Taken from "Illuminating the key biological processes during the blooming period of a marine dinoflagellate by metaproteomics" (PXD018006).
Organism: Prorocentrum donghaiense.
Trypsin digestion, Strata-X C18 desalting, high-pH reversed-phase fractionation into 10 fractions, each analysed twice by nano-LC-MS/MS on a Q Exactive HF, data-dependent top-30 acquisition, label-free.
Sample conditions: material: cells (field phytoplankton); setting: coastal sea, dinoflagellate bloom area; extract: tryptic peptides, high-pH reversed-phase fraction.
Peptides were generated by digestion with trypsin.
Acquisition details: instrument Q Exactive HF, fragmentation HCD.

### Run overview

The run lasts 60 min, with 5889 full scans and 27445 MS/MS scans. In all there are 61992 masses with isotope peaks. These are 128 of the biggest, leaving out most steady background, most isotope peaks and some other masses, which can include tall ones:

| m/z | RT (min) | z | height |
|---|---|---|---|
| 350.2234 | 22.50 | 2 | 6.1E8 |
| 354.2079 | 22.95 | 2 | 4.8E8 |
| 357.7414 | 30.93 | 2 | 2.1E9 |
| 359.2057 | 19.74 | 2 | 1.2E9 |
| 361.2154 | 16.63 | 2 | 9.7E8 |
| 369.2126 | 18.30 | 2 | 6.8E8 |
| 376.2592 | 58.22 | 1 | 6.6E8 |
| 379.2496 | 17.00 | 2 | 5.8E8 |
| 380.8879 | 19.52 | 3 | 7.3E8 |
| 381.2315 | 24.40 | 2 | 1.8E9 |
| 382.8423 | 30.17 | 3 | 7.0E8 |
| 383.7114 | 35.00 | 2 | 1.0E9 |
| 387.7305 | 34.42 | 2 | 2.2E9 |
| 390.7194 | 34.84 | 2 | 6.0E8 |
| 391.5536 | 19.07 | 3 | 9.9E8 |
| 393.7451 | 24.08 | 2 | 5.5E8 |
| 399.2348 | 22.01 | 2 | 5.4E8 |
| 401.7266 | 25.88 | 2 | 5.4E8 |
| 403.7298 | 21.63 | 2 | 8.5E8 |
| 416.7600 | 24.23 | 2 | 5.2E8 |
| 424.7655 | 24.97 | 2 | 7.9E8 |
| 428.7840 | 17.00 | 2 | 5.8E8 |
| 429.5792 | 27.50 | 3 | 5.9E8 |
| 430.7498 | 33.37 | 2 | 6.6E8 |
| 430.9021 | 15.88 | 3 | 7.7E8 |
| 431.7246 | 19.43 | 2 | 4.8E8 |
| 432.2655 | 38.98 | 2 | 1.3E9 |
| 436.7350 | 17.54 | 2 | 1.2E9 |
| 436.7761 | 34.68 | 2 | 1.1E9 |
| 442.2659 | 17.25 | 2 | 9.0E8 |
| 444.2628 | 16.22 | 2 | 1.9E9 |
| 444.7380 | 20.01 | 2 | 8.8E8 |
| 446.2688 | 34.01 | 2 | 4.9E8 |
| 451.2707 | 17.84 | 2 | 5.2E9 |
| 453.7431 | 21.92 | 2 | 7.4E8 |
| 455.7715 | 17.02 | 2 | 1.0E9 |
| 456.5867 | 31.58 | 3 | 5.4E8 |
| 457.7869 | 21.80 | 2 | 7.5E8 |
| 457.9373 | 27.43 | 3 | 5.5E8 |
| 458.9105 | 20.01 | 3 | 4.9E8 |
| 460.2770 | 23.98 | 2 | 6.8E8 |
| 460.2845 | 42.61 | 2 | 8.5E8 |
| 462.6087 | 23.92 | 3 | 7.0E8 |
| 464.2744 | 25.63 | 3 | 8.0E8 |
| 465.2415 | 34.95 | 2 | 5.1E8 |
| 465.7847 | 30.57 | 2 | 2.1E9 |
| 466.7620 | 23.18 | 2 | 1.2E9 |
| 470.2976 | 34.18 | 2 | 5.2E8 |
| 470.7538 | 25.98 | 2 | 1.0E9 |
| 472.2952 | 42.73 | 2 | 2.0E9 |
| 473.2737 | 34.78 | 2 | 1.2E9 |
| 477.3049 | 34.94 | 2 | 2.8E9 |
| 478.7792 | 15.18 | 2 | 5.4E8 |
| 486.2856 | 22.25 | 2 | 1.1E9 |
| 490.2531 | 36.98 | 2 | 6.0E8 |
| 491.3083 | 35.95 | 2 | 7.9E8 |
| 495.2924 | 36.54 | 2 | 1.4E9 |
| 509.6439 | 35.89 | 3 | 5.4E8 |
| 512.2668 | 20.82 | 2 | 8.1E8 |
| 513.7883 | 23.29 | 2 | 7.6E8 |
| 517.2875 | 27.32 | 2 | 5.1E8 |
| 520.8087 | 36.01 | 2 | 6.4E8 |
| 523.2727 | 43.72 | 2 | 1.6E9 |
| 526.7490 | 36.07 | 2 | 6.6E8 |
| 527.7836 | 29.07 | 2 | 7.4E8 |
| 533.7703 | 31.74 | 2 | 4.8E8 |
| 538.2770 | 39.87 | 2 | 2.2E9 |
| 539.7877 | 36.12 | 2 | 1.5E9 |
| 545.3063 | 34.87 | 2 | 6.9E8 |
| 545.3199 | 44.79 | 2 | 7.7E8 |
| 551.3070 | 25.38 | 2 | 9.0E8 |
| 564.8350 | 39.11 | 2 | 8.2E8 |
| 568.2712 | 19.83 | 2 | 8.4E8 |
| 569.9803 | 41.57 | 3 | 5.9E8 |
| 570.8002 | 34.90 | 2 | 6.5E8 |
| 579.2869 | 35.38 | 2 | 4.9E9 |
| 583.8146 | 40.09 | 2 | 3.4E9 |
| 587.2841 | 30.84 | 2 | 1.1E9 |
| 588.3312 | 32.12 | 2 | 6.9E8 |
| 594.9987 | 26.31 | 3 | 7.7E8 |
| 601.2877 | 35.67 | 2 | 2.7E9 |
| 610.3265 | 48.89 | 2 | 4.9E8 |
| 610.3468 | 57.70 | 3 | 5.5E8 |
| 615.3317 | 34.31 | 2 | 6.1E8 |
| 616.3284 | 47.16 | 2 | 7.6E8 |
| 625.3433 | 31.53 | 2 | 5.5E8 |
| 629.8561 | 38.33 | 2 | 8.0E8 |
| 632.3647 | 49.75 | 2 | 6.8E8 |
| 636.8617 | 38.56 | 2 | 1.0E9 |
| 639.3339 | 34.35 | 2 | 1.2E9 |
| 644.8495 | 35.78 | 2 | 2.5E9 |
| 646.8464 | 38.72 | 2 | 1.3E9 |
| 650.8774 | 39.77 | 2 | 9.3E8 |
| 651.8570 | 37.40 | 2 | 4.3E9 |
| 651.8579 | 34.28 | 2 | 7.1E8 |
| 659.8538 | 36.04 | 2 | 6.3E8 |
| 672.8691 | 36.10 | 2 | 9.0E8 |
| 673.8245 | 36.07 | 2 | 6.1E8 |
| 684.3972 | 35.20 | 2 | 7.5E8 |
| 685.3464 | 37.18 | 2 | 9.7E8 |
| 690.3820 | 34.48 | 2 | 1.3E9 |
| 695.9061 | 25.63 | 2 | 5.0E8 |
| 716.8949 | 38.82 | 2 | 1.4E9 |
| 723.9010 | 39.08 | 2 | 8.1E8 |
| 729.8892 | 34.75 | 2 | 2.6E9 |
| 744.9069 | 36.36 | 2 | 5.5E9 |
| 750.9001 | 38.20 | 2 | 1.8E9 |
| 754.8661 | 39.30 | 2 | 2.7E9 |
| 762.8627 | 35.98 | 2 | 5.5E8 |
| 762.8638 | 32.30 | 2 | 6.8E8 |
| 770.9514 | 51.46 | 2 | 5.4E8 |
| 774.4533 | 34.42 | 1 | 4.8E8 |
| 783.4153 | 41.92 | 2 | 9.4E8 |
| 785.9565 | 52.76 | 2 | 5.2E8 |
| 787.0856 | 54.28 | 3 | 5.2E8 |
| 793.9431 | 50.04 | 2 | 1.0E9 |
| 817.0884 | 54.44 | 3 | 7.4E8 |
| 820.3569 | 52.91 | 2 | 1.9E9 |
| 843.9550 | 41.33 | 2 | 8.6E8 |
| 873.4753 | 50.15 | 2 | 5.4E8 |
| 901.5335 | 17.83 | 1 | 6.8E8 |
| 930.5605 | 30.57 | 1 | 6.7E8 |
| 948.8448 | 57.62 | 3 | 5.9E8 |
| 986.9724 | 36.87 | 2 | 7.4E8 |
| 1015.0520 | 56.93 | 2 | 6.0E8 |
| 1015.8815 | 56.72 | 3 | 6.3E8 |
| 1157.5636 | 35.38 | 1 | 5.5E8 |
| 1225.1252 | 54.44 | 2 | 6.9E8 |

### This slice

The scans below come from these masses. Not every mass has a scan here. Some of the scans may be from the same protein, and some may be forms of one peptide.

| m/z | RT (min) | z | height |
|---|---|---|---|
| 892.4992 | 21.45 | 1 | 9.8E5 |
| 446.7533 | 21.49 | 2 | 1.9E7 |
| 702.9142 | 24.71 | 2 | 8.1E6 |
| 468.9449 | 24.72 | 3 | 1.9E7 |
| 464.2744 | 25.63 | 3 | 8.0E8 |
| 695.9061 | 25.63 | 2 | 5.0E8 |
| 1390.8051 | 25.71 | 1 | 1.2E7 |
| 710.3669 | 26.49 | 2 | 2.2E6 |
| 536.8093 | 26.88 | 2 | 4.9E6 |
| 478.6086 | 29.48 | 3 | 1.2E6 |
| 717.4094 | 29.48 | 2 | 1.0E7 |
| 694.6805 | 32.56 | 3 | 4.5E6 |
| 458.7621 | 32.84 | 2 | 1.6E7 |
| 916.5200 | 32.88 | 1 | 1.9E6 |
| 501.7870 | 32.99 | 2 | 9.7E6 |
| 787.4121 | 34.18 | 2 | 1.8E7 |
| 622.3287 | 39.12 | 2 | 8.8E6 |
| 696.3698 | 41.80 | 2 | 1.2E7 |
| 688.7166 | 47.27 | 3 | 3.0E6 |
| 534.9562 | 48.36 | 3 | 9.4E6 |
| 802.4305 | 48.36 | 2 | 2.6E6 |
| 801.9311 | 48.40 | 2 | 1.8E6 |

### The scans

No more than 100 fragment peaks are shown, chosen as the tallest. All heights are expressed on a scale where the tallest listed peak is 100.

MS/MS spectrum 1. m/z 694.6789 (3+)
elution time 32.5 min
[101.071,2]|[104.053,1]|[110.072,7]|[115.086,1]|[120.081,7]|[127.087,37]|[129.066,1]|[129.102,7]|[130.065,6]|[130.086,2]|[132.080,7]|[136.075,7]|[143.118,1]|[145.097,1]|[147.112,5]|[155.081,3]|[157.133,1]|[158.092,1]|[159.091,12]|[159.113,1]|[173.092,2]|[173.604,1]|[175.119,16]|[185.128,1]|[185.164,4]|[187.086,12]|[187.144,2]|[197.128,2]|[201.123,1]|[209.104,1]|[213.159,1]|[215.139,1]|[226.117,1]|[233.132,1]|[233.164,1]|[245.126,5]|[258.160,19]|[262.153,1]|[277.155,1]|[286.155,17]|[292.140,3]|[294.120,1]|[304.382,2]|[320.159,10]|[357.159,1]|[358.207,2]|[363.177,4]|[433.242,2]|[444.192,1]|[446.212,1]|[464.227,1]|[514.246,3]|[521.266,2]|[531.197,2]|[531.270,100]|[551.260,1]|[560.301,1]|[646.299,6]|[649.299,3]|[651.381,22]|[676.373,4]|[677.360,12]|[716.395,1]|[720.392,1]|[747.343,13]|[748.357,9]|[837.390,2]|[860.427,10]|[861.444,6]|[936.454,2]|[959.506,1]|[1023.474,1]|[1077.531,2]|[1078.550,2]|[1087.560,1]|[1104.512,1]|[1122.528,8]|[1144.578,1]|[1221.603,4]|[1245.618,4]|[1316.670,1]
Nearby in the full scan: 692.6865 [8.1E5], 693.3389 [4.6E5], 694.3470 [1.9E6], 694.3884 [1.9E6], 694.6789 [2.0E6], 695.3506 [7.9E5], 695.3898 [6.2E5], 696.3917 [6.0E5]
First choice: VWSTPGHATGGAVLTDPGAMR at M+1
Match confidence: firm
Source protein: PPPDE domain-containing protein (PCOR1329_LOCUS50375, A0ABN9UPD5, Prorocentrum cordatum)
Ion assignments: y1+ 175.119, y5+ 531.270, y6+ 646.299, y7+ 747.343, y8+ 860.427, y9+ 959.506, y11+ 1087.560, y12+ 1144.578, y13+ 1245.618, y14+ 1316.670, b2+ 286.155, b12+ 1122.528, b13+ 1221.603, y1-NH3+ 158.092, y5-NH3+ 514.246, b12-H2O+ 1104.512, a2+ 258.160, int. GA-CO 101.071, int. PG-CO 127.087, int. GA 129.066, int. AT-CO 145.097, int. PG 155.081, int. AT 173.092, int. VL-CO 185.164, int. LT-CO 187.144, int. LT-H2O 197.128, int. HA 209.104, int. VL 213.159, int. LT 215.139, int. PGA 226.117, int. PGH 292.140, int. PGAM 357.159, int. PGHA 363.177, int. PGHAT 464.227, immonium M 104.053, immonium H 110.072, immonium W 159.091

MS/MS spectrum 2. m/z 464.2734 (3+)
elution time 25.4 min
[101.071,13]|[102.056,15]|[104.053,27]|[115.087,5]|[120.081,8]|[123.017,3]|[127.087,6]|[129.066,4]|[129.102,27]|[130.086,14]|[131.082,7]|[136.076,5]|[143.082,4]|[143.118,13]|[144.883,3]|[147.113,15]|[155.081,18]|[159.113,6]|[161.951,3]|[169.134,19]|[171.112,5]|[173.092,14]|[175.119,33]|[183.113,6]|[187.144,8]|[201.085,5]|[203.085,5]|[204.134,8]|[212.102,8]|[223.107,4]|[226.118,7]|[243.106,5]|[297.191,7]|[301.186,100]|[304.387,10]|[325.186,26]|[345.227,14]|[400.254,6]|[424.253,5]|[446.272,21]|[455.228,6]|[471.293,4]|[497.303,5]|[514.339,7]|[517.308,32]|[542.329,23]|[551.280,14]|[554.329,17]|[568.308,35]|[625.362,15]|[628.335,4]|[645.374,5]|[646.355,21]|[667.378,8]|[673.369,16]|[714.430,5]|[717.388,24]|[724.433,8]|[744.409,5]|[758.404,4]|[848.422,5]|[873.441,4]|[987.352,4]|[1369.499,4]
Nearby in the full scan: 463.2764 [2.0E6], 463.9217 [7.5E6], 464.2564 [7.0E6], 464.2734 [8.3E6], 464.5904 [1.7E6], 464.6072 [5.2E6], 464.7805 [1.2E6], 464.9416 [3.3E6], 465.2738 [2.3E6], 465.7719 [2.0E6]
First choice: DKPNIVVAGPVPGK
Match confidence: firm
Source protein: Cytochrome f large domain-containing protein (PCOR1329_LOCUS56077, A0ABN9VA25, Prorocentrum cordatum)
Ion assignments: y1+ 147.113, y2+ 204.134, y3+ 301.186, y4+ 400.254, y5+ 497.303, y6+ 554.329, y7+ 625.362, y8+ 724.433, b4+ 455.228, b5+ 568.308, b6+ 667.378, y1-H2O+ 129.102, y1-NH3+ 130.086, y11-NH3++ 517.308, b2-H2O+ 226.118, b5-NH3+ 551.280, b6-H2O++ 325.186, int. PNIV 424.253

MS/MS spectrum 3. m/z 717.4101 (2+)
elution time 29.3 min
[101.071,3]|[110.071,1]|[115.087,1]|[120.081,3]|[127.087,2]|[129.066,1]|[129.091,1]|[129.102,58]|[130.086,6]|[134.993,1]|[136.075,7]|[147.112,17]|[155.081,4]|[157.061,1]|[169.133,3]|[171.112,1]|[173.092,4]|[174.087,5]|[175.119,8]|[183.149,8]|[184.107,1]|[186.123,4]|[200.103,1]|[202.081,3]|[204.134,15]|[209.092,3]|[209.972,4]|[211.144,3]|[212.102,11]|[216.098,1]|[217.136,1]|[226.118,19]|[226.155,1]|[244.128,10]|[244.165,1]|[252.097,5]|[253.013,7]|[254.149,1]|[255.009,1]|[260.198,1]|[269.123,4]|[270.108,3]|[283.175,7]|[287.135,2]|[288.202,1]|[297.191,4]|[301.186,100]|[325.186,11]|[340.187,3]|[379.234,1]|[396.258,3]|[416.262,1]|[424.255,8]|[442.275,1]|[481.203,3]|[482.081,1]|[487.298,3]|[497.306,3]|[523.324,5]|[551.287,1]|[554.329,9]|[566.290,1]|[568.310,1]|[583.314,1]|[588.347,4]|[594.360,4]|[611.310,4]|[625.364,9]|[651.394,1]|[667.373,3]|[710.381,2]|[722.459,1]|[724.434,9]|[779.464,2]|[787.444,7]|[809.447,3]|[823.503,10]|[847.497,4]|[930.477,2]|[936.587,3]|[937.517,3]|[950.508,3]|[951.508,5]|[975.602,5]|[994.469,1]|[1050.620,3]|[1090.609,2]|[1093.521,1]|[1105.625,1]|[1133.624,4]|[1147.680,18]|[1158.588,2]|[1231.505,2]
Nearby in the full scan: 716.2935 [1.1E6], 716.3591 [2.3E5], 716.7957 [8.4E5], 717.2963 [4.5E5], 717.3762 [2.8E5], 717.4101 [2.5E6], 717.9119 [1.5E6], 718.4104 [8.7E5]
Against scan 2, this peptide measures about 43.01 Da heavier. Shared peaks include scan 2's y1+, y2+, y3+, y5+, y6+, y7+ and y8+. Shifted by that mass: that scan's b5+ to 611.310, b6+ to 710.381.
First choice: (carb)-DKPNIVVAGPVPGK
Match confidence: good
Source protein: Cytochrome f large domain-containing protein (PCOR1329_LOCUS56077, A0ABN9VA25, Prorocentrum cordatum)
Ion assignments: y1+ 147.112, y2+ 204.134, y3+ 301.186, y5+ 497.306, y6+ 554.329, y7+ 625.364, y8+ 724.434, y9+ 823.503, y10+ 936.587, y11+ 1050.620, y12+ 1147.680, b2+ 287.135, b5+ 611.310, b6+ 710.381, b7+ 809.447, b9+ 937.517, b11+ 1133.624, y1-H2O+ 129.102, y1-NH3+ 130.086, y2-H2O+ 186.123, y3-H2O+ 283.175, b2-H2O+ 269.123, b2-NH3+ 270.108, b4-NH3+ 481.203, a5+ 583.314, int. AG-CO 101.071, int. GP-CO 127.087, int. AG 129.066, int. GP 155.081, int. VA 171.112, int. PN-CO 184.107, int. PN 212.102, int. AGP 226.118, int. KP 226.155, int. GPV 254.149, int. PNI 325.186, int. PNIV 424.255, int. PNIVV 523.324, int. PNIVVA 594.360

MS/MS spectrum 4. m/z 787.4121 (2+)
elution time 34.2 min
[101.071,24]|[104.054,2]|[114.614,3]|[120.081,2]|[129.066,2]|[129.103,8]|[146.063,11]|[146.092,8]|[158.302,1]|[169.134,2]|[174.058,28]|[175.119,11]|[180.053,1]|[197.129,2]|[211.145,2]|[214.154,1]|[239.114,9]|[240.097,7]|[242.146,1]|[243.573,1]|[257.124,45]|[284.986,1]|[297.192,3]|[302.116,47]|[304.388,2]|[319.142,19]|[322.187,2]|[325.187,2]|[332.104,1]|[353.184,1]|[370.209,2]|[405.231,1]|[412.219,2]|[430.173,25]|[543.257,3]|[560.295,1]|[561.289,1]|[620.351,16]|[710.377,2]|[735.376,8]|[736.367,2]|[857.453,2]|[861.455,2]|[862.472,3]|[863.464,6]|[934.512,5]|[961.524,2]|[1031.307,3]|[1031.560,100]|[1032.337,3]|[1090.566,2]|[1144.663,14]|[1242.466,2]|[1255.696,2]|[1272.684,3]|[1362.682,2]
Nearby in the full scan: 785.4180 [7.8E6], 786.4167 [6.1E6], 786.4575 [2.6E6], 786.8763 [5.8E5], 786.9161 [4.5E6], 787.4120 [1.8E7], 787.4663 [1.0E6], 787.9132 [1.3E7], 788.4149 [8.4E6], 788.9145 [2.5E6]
First choice: (ac)-MQQLPAKDQAVFR
Match confidence: firm
Source protein: N-alpha-acetyltransferase 15, NatA auxiliary subunit (PCOR1329_LOCUS39965, A0ABN9TKL8, Prorocentrum cordatum)
Ion assignments: y1+ 175.119, y2+ 322.187, y5+ 620.351, y6+ 735.376, y7+ 863.464, y8+ 934.512, y9+ 1031.560, b1+ 174.058, b2+ 302.116, b3+ 430.173, b4+ 543.257, a1+ 146.063, int. LP 211.145, int. QQ 257.124, int. PAK 297.192, int. QQL 370.209, int. PAKD 412.219, immonium Q 101.071, immonium M 104.054, immonium F 120.081

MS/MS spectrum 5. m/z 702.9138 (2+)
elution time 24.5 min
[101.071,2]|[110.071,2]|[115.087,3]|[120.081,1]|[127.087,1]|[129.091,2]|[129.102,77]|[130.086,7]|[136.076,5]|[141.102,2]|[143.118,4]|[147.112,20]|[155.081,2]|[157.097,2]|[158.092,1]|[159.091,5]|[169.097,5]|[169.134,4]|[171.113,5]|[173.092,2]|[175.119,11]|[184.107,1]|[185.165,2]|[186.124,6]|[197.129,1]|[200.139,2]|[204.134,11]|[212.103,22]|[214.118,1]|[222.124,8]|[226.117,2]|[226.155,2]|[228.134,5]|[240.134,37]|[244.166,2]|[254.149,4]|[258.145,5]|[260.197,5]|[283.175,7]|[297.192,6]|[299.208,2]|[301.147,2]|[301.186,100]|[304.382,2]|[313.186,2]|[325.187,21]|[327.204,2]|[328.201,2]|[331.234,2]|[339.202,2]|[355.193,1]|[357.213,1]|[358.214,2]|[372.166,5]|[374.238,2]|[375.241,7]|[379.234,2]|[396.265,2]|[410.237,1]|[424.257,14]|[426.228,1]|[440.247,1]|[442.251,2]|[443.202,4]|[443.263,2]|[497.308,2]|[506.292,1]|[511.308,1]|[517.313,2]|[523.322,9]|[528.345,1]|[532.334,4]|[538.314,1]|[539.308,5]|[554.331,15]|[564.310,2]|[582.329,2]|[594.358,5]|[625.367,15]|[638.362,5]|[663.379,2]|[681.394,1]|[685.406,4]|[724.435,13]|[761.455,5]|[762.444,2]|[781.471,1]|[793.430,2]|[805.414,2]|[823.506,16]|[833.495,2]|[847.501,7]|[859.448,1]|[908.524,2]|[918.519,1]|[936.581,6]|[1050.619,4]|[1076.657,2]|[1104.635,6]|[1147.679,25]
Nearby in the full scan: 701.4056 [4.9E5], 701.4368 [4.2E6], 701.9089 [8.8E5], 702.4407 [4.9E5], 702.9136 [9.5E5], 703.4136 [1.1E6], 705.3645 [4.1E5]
First choice: unknown

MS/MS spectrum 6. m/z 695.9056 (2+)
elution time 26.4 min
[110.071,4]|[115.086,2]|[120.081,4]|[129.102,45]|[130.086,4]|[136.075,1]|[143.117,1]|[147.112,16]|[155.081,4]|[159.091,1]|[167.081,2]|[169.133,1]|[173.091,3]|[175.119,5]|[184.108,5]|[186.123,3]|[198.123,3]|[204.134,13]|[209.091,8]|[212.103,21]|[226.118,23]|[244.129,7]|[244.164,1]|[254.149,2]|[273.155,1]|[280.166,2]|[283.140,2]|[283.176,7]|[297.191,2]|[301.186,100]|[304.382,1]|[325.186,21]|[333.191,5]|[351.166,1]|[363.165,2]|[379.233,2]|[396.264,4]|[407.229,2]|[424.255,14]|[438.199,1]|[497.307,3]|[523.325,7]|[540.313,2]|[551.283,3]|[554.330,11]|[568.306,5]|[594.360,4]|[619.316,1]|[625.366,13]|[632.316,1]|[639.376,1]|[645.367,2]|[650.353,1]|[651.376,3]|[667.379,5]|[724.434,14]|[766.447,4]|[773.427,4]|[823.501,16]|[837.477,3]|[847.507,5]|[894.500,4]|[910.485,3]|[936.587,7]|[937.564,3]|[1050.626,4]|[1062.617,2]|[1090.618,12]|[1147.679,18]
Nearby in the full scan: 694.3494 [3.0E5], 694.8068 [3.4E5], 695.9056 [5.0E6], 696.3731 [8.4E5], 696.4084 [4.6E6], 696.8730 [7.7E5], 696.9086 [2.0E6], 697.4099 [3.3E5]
Same neutral mass as scan 2, in a different charge state. Shared peaks include scan 2's b6+, y1+, y2+, y3+, y5+, y6+, y7+ and y8+.
First choice: DKPNIVVAGPVPGK
Match confidence: firm
Source protein: Cytochrome f large domain-containing protein (PCOR1329_LOCUS56077, A0ABN9VA25, Prorocentrum cordatum)
Ion assignments: y1+ 147.112, y2+ 204.134, y3+ 301.186, y5+ 497.307, y6+ 554.330, y7+ 625.366, y8+ 724.434, y9+ 823.501, y10+ 936.587, y11+ 1050.626, y12+ 1147.679, b2+ 244.129, b5+ 568.306, b6+ 667.379, b7+ 766.447, b8+ 837.477, b9+ 894.500, b11+ 1090.618, y1-H2O+ 129.102, y1-NH3+ 130.086, y2-H2O+ 186.123, y3-H2O+ 283.176, b2-H2O+ 226.118, b4-NH3+ 438.199, b5-NH3+ 551.283, b6-NH3+ 650.353, a5+ 540.313, a6+ 639.376, int. GP 155.081, int. PN-CO 184.108, int. PN 212.103, int. GPV 254.149, int. PNI 325.186, int. PNIV 424.255, int. PNIVV 523.325, int. PNIVVA 594.360

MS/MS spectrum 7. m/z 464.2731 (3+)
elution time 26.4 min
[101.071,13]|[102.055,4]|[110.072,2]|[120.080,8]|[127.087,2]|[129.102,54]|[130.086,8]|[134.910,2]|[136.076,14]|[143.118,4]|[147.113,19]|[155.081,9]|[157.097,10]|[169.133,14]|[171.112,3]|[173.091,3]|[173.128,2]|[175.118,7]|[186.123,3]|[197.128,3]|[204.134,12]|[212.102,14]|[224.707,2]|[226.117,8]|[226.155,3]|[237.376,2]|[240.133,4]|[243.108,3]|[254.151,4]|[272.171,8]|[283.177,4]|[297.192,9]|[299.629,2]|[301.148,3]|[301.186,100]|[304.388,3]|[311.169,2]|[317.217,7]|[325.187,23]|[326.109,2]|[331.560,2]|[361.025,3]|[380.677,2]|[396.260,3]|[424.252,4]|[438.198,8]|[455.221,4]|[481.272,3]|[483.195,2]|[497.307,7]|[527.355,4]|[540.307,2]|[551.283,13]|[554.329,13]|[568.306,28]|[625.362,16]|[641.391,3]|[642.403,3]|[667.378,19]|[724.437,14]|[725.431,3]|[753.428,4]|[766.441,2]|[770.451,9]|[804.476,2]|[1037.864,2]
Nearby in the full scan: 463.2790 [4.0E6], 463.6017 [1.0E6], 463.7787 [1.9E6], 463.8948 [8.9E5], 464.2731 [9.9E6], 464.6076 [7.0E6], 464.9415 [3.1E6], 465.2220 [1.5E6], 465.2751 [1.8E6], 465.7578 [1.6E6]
Same neutral mass as scan 6, at another charge and at about the same time. Shared peaks include scan 6's b7+, y1+, y2+, y3+, y5+, y6+, y7+ and y8+.
First choice: DKPNIVVAGPVPGK
Match confidence: firm
Source protein: Cytochrome f large domain-containing protein (PCOR1329_LOCUS56077, A0ABN9VA25, Prorocentrum cordatum)
Ion assignments: y1+ 147.113, y2+ 204.134, y3+ 301.186, y5+ 497.307, y6+ 554.329, y7+ 625.362, y8+ 724.437, b4+ 455.221, b5+ 568.306, b6+ 667.378, b7+ 766.441, y1-H2O+ 129.102, y1-NH3+ 130.086, y2-H2O+ 186.123, y3-H2O+ 283.177, b2-H2O+ 226.117, b4-NH3+ 438.198, b5-NH3+ 551.283, b6-H2O++ 325.187, int. GP-CO 127.087, int. VA-CO 143.118, int. GP 155.081, int. PV-CO 169.133, int. VA 171.112, int. PV 197.128, int. PN 212.102, int. KP 226.155, int. GPV 254.151, int. PNIV 424.252

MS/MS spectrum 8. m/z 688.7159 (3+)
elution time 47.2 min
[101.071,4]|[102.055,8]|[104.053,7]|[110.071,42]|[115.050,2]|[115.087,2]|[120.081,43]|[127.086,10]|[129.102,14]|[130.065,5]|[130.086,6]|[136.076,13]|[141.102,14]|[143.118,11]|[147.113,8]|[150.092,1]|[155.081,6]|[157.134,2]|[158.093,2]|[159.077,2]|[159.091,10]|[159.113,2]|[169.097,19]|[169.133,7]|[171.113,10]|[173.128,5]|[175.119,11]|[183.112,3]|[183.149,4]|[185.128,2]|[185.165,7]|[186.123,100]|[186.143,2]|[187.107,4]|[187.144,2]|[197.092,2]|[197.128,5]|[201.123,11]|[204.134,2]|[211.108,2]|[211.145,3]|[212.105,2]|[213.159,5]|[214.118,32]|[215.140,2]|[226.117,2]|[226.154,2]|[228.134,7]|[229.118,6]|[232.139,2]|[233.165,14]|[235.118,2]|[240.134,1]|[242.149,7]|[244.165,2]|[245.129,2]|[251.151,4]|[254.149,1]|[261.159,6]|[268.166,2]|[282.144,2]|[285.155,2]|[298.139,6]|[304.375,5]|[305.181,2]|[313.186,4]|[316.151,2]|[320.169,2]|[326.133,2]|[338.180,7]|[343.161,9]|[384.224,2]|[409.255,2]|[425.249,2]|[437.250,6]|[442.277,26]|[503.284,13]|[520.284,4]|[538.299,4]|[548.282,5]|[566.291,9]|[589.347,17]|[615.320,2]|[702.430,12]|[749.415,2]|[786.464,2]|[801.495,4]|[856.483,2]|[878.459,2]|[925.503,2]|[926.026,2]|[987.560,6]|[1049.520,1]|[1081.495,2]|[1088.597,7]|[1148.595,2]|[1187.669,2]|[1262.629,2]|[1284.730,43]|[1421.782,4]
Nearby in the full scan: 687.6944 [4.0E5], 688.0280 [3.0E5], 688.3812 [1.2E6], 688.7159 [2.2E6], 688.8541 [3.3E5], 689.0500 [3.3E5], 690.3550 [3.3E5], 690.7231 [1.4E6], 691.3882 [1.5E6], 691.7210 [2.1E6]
First choice: NVEVSIHPVTGEVLFPLGR at M+1
Match confidence: firm
Source protein: Sidoreflexin (PCOR1329_LOCUS58042, A0ABN9VII3, Prorocentrum cordatum)
Ion assignments: y1+ 175.119, y2+ 232.139, y4+ 442.277, y5+ 589.347, y6+ 702.430, y7+ 801.495, y9+ 987.560, y10+ 1088.597, y11+ 1187.669, y12+ 1284.730, y13+ 1421.782, y17++ 925.503, b2+ 214.118, b3+ 343.161, b12+ 1262.629, y1-NH3+ 158.093, y4-NH3+ 425.249, b2-NH3+ 197.092, b3-NH3+ 326.133, a2+ 186.123, int. LG-CO 143.118, int. TG 159.077, int. VS-CO 159.113, int. VS-H2O 169.097, int. PV-CO 169.133, int. LG 171.113, int. SI-CO 173.128, int. SI-H2O 183.112, int. PL-CO 183.149, int. VL-CO 185.165, int. VS 187.107, int. PV 197.128, int. SI 201.123, int. VE-H2O 211.108, int. PL 211.145, int. VL 213.159, int. VE 229.118, int. LF-CO 233.165, int. HP 235.118, int. FP 245.129, int. IH 251.151, int. LF 261.159, int. PLG 268.166, int. EVS-H2O 298.139, int. EVS 316.151, int. SIH-H2O 320.169, int. SIH 338.180, int. VSIH 437.250, immonium E 102.055, immonium H 110.071, immonium F 120.081

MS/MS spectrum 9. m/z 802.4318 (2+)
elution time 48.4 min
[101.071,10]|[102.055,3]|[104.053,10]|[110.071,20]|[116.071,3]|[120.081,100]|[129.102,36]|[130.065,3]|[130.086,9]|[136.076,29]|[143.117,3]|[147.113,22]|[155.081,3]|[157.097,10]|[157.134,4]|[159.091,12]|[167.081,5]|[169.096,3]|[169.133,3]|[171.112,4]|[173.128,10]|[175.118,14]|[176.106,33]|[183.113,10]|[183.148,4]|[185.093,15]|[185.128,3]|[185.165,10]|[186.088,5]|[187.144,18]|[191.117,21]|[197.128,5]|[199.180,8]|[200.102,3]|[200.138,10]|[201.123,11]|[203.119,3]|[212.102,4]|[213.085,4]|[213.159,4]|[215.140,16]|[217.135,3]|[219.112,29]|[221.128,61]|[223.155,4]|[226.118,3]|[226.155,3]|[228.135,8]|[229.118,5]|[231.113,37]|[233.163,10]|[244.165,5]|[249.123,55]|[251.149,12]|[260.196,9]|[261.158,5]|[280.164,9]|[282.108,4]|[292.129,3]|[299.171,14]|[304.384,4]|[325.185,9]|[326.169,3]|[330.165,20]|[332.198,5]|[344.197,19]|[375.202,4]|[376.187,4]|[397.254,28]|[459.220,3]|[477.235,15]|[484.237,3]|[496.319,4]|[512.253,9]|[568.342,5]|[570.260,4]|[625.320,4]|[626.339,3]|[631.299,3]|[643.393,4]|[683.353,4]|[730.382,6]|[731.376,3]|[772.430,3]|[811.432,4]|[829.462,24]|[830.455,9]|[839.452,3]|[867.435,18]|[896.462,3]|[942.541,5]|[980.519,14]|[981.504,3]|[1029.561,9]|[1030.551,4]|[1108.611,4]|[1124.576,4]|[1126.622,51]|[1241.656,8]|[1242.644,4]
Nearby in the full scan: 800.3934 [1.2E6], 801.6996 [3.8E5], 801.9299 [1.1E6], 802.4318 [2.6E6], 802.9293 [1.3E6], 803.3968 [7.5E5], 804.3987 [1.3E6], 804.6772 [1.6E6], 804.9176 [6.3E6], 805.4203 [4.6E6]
First choice: FTLDPSLGEFVHIK at M+1
Match confidence: firm
Source protein: Fructose-1,6-bisphosphatase, cytosolic (PCOR1329_LOCUS31369, A0ABN9SPK8, Prorocentrum cordatum)
Ion assignments: y1+ 147.113, y2+ 260.196, y3+ 397.254, y4+ 496.319, y5+ 643.393, y6+ 772.430, y7+ 829.462, y8+ 942.541, y9+ 1029.561, y10+ 1126.622, y11+ 1241.656, b2+ 249.123, b4+ 477.235, y1-H2O+ 129.102, y1-NH3+ 130.086, y10-H2O+ 1108.611, b2-H2O+ 231.113, b3-H2O+ 344.197, b4-H2O+ 459.220, a2+ 221.128, int. LG-CO 143.117, int. PS-CO 157.097, int. PS-H2O 167.081, int. LG 171.112, int. SL-CO 173.128, int. SL-H2O 183.113, int. PS 185.093, int. TL-CO 187.144, int. TL-H2O 197.128, int. SL 201.123, int. DP 213.085, int. TL 215.140, int. HI-CO 223.155, int. LD 229.118, int. HI 251.149, int. LDP 326.169, int. TLD 330.165, int. EFV 376.187, int. PSLGE 484.237, immonium E 102.055, immonium H 110.071, immonium F 120.081

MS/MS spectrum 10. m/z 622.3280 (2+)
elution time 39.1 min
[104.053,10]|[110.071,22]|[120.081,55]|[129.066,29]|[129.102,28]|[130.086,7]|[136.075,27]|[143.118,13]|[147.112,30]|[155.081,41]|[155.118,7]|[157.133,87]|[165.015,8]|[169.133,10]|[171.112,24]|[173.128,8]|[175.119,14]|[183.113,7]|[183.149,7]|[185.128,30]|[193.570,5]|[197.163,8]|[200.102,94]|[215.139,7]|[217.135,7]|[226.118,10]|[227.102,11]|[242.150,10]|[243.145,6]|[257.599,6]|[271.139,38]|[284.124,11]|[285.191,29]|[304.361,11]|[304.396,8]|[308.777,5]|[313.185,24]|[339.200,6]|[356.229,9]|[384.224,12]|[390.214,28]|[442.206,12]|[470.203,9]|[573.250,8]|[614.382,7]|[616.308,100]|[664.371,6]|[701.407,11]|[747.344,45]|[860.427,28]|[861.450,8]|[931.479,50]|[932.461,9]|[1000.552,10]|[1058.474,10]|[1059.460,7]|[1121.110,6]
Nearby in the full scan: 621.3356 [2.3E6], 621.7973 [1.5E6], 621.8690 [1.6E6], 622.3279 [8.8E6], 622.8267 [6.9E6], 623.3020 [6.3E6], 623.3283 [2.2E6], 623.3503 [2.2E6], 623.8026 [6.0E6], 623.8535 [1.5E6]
First choice: AGAIAIMPEGWK
Match confidence: firm
Source protein: Cytochrome f large domain-containing protein (PCOR1329_LOCUS56077, A0ABN9VA25, Prorocentrum cordatum)
Ion assignments: y1+ 147.112, y3+ 390.214, y5+ 616.308, y6+ 747.344, y7+ 860.427, y8+ 931.479, b2+ 129.066, b3+ 200.102, b4+ 313.185, b5+ 384.224, y1-H2O+ 129.102, y1-NH3+ 130.086, a4+ 285.191, a5+ 356.229, int. AI-CO 157.133, int. AI 185.128, int. PE 227.102, int. GAI 242.150, int. PEG 284.124, int. PEGW 470.203, immonium M 104.053

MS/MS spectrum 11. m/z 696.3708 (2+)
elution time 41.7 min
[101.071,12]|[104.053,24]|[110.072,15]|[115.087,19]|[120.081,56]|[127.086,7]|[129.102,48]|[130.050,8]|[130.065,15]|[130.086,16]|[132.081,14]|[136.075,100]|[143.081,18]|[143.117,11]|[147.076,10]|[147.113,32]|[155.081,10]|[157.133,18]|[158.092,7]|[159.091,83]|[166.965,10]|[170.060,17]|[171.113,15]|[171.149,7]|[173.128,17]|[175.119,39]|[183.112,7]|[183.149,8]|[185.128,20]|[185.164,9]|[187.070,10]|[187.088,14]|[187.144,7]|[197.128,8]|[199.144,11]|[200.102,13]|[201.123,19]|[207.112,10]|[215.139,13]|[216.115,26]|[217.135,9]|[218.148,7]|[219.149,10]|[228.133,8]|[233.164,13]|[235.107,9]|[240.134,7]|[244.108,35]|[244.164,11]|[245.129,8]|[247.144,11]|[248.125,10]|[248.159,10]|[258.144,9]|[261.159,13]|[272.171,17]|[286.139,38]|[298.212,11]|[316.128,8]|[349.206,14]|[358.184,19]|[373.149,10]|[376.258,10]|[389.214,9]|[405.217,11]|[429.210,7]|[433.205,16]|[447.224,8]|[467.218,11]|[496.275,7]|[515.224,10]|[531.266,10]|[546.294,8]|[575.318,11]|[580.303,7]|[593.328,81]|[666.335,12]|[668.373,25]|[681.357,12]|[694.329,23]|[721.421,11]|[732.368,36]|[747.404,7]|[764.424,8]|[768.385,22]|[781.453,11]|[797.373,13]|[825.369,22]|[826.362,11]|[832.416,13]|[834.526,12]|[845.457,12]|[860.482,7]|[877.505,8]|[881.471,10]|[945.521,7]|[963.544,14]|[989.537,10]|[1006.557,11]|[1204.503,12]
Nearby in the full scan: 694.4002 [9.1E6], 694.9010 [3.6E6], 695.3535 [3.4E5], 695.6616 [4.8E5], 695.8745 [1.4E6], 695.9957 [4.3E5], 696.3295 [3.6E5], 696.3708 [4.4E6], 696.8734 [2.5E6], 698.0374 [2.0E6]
First choice: ADVFIIPM(ox)VGNAK at M+1
Match confidence: good
Source protein: HpcH/HpaI aldolase/citrate lyase domain-containing protein (PCOR1329_LOCUS28404, A0ABN9SBY0, Prorocentrum cordatum)
Ion assignments: y1+ 147.113, y2+ 218.148, y4+ 389.214, y7+ 732.368, y8+ 845.457, b2+ 187.070, b3+ 286.139, b4+ 433.205, b5+ 546.294, y1-H2O+ 129.102, y1-NH3+ 130.086, y2-NH3+ 201.123, y7-CH4SO+ 668.373, y8-CH4SO+ 781.453, a3+ 258.144, immonium M 104.053, immonium F 120.081

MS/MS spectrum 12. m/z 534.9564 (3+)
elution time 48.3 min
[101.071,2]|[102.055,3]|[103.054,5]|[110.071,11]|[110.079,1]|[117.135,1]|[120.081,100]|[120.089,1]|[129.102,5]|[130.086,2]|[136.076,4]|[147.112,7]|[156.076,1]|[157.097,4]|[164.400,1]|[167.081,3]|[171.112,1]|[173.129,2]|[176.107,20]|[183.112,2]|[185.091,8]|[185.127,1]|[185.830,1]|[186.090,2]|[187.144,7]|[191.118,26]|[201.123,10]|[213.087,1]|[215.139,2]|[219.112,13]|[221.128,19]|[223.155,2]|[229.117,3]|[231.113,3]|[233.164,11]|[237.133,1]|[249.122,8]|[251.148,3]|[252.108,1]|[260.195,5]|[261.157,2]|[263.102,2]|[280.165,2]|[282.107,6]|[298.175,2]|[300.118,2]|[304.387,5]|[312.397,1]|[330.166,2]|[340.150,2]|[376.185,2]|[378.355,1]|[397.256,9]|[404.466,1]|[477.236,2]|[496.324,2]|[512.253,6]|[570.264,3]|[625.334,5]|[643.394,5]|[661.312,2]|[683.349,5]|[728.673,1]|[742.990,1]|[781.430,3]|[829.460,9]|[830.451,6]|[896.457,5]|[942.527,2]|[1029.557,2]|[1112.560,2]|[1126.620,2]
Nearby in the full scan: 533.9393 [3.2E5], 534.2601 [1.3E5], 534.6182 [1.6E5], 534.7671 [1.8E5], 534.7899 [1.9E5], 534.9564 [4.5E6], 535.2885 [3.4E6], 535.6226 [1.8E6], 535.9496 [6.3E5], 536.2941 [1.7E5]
First choice: FTLDPSLGEFVHIK
Match confidence: firm
Source protein: Fructose-1,6-bisphosphatase, cytosolic (PCOR1329_LOCUS31369, A0ABN9SPK8, Prorocentrum cordatum)
Ion assignments: y1+ 147.112, y2+ 260.195, y3+ 397.256, y4+ 496.324, y5+ 643.394, y7+ 829.460, y8+ 942.527, y9+ 1029.557, y10+ 1126.620, b2+ 249.122, b4+ 477.236, b6+ 661.312, y1-H2O+ 129.102, y1-NH3+ 130.086, b2-H2O+ 231.113, a2+ 221.128, int. PS-CO 157.097, int. PS-H2O 167.081, int. LG 171.112, int. SL-CO 173.129, int. SL-H2O 183.112, int. PS 185.091, int. TL-CO 187.144, int. SL 201.123, int. DP 213.087, int. TL 215.139, int. HI-CO 223.155, int. LD 229.117, int. VH 237.133, int. HI 251.148, int. PSL-H2O 280.165, int. DPS-H2O 282.107, int. PSL 298.175, int. DPS 300.118, int. TLD 330.166, int. EFV 376.185, immonium E 102.055, immonium H 110.071, immonium F 120.081

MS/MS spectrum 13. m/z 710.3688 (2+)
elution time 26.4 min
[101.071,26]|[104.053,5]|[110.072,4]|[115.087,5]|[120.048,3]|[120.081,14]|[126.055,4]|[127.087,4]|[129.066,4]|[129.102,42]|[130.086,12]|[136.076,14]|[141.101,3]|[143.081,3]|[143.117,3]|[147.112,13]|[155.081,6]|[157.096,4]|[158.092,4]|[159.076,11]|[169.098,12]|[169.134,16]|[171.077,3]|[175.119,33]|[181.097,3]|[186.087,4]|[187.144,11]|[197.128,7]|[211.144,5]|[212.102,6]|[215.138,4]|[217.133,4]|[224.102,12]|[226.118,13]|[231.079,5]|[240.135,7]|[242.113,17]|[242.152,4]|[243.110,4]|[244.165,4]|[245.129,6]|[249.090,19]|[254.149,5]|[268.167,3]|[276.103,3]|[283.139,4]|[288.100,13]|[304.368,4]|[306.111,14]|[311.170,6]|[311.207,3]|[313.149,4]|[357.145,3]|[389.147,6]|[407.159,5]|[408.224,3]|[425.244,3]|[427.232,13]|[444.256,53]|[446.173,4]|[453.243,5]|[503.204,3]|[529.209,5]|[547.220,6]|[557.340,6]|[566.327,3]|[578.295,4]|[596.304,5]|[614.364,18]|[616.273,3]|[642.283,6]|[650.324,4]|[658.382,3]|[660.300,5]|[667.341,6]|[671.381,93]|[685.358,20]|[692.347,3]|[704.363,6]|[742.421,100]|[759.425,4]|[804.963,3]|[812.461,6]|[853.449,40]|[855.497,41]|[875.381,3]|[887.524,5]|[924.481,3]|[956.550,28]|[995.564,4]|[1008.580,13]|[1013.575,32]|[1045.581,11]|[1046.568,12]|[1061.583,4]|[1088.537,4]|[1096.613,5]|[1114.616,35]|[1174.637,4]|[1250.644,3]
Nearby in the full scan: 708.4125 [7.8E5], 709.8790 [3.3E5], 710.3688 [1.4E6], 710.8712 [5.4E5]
First choice: GTM(ox)TGTLAGGLPATR
Match confidence: firm
Source protein: Phospholipase B-like (PCOR1329_LOCUS1355, A0ABN9PES5, Prorocentrum cordatum)
Ion assignments: y1+ 175.119, y4+ 444.256, y5+ 557.340, y6+ 614.364, y7+ 671.381, y8+ 742.421, y9+ 855.497, y10+ 956.550, y11+ 1013.575, y12+ 1114.616, b2+ 159.076, b3+ 306.111, b4+ 407.159, y1-NH3+ 158.092, y4-NH3+ 427.232, y11-H2O+ 995.564, y12-H2O+ 1096.613, b3-CH4SO+ 242.113, b3-H2O+ 288.100, b4-H2O+ 389.147, b5-H2O+ 446.173, b6-H2O+ 547.220, b7-H2O+ 660.300, int. AG-CO 101.071, int. AG 129.066, int. PA-CO 141.101, int. PA 169.098, int. AGG 186.087, int. TL-CO 187.144, int. TL-H2O 197.128, int. LP 211.144, int. TL 215.138, int. TM(ox)-H2O 231.079, int. TM(ox) 249.090, int. GLP 268.167, immonium M 104.053

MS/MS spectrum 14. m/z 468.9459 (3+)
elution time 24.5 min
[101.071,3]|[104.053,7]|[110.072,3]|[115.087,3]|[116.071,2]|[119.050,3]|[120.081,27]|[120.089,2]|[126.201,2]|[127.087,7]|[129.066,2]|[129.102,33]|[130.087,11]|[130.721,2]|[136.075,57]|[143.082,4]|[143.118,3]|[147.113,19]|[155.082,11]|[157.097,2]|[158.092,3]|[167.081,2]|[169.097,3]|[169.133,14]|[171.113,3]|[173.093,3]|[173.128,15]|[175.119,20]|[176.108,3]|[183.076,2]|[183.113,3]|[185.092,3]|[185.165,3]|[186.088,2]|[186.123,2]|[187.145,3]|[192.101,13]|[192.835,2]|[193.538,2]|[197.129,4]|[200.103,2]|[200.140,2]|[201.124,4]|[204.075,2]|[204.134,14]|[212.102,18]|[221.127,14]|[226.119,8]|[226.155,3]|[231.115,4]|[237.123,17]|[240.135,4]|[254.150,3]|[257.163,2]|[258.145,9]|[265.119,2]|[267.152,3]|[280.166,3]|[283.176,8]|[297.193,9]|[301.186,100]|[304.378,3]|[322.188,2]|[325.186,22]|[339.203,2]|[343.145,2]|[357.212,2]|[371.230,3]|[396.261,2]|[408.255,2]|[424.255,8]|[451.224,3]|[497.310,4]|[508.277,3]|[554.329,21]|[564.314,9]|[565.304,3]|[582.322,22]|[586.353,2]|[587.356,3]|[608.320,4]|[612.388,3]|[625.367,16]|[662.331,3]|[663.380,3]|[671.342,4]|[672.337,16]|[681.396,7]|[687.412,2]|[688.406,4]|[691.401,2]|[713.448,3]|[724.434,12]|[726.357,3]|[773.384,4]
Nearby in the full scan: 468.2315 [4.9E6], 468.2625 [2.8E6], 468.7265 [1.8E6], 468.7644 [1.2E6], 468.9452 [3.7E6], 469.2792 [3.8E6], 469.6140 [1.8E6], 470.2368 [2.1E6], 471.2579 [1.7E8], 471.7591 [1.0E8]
First choice: no reliable match

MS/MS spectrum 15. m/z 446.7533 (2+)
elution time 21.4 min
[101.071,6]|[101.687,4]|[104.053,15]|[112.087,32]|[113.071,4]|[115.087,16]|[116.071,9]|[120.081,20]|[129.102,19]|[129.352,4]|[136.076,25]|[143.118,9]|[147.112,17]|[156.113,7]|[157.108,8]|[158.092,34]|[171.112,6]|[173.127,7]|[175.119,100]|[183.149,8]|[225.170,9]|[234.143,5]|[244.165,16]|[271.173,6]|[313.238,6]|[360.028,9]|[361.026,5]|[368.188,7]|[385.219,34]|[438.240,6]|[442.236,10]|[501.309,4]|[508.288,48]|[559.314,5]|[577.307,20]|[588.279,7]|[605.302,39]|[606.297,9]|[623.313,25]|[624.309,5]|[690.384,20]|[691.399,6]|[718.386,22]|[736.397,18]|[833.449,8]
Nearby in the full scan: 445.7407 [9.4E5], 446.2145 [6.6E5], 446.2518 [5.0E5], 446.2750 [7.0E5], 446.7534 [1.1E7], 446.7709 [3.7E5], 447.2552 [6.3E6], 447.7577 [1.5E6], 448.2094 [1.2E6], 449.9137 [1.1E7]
First choice: RLDGYLR
Match confidence: firm
Source protein: N-alpha-acetyltransferase 15, NatA auxiliary subunit (PCOR1329_LOCUS39965, A0ABN9TKL8, Prorocentrum cordatum)
Ion assignments: y1+ 175.119, y4+ 508.288, y5+ 623.313, y6+ 736.397, b3+ 385.219, b4+ 442.236, b5+ 605.302, b6+ 718.386, y1-H2O+ 157.108, y1-NH3+ 158.092, y2-NH3+ 271.173, b3-NH3+ 368.188, b5-NH3+ 588.279, a5+ 577.307, p-NH3++ 438.240, immonium R-NH3 112.087, immonium Y 136.076

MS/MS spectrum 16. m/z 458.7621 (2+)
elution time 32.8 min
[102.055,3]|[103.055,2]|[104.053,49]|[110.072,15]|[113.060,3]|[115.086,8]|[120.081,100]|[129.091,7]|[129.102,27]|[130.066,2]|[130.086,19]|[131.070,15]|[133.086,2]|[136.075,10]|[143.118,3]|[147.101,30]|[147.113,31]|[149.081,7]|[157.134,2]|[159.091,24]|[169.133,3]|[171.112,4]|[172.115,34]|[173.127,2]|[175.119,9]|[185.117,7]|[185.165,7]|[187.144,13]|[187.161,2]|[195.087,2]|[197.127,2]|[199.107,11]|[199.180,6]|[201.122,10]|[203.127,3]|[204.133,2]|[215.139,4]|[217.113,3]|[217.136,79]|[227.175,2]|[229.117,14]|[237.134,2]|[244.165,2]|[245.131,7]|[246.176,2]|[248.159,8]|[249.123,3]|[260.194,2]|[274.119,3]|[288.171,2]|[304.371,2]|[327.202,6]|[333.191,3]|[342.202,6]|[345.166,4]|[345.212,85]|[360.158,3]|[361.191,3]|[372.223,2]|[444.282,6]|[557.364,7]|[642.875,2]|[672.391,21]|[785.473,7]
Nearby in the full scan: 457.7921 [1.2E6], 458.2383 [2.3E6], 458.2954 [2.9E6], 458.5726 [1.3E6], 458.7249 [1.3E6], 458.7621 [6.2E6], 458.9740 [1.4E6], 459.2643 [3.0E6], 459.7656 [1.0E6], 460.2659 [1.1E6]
First choice: MLDIVPTK
Match confidence: firm
Source protein: Fructose-1,6-bisphosphatase, cytosolic (PCOR1329_LOCUS31369, A0ABN9SPK8, Prorocentrum cordatum)
Ion assignments: y1+ 147.113, y2+ 248.159, y3+ 345.212, y4+ 444.282, y5+ 557.364, y6+ 672.391, y7+ 785.473, b2+ 245.131, b3+ 360.158, y1-H2O+ 129.102, y1-NH3+ 130.086, y3-H2O+ 327.202, a2+ 217.136, int. VP-CO 169.133, int. PT-CO 171.112, int. VP 197.127, int. PT 199.107, int. LD-CO 201.122, int. LD 229.117, int. LDI 342.202, immonium M 104.053

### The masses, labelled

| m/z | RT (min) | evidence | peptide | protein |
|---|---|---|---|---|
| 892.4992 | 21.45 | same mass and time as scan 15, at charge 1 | RLDGYLR | N-alpha-acetyltransferase 15, NatA auxiliary subunit (A0ABN9TKL8) |
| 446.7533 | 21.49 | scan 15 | RLDGYLR | N-alpha-acetyltransferase 15, NatA auxiliary subunit (A0ABN9TKL8) |
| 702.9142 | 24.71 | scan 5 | unlabelled | - |
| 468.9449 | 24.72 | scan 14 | unlabelled | - |
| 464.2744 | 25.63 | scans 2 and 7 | DKPNIVVAGPVPGK | Cytochrome f large domain-containing protein (A0ABN9VA25) |
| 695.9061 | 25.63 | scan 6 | DKPNIVVAGPVPGK | Cytochrome f large domain-containing protein (A0ABN9VA25) |
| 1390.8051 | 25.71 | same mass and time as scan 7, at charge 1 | DKPNIVVAGPVPGK | Cytochrome f large domain-containing protein (A0ABN9VA25) |
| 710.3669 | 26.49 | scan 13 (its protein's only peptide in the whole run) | GTM(ox)TGTLAGGLPATR | Phospholipase B-like (A0ABN9PES5) (rests on one peptide) |
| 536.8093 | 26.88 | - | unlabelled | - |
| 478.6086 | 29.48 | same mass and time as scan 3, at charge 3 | (carb)-DKPNIVVAGPVPGK | Cytochrome f large domain-containing protein (A0ABN9VA25) |
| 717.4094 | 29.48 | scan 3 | (carb)-DKPNIVVAGPVPGK | Cytochrome f large domain-containing protein (A0ABN9VA25) |
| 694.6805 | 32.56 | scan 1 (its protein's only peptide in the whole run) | VWSTPGHATGGAVLTDPGAMR at M+1 | PPPDE domain-containing protein (A0ABN9UPD5) (rests on one peptide) |
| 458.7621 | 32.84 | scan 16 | MLDIVPTK | Fructose-1,6-bisphosphatase, cytosolic (A0ABN9SPK8) |
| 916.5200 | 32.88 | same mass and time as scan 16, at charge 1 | MLDIVPTK | Fructose-1,6-bisphosphatase, cytosolic (A0ABN9SPK8) |
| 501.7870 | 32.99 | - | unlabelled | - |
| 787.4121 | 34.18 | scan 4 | (ac)-MQQLPAKDQAVFR | N-alpha-acetyltransferase 15, NatA auxiliary subunit (A0ABN9TKL8) |
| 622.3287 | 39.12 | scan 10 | AGAIAIMPEGWK | Cytochrome f large domain-containing protein (A0ABN9VA25) |
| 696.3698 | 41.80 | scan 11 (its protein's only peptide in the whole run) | ADVFIIPM(ox)VGNAK at M+1 | HpcH/HpaI aldolase/citrate lyase domain-containing protein (A0ABN9SBY0) (rests on one peptide) |
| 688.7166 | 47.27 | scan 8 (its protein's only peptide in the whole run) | NVEVSIHPVTGEVLFPLGR at M+1 | Sidoreflexin (A0ABN9VII3) (rests on one peptide) |
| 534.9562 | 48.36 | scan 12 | FTLDPSLGEFVHIK | Fructose-1,6-bisphosphatase, cytosolic (A0ABN9SPK8) |
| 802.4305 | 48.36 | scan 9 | FTLDPSLGEFVHIK at M+1 | Fructose-1,6-bisphosphatase, cytosolic (A0ABN9SPK8) |
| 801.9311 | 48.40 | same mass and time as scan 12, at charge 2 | FTLDPSLGEFVHIK | Fructose-1,6-bisphosphatase, cytosolic (A0ABN9SPK8) |

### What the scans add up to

- Scans 2, 3, 6, 7 and 10: 2 peptides of Cytochrome f large domain-containing protein (PCOR1329_LOCUS56077, A0ABN9VA25, Prorocentrum cordatum). These scans cover residues 390-401 and 427-440 of its 1008 residues.
- Scans 4 and 15: 2 peptides of N-alpha-acetyltransferase 15, NatA auxiliary subunit (PCOR1329_LOCUS39965, A0ABN9TKL8, Prorocentrum cordatum). These scans cover residues 1-13 and 446-452 of its 1011 residues.
- Scans 9, 12 and 16: 2 peptides of Fructose-1,6-bisphosphatase, cytosolic (PCOR1329_LOCUS31369, A0ABN9SPK8, Prorocentrum cordatum). These scans cover residues 198-211 and 1174-1181 of its 1209 residues.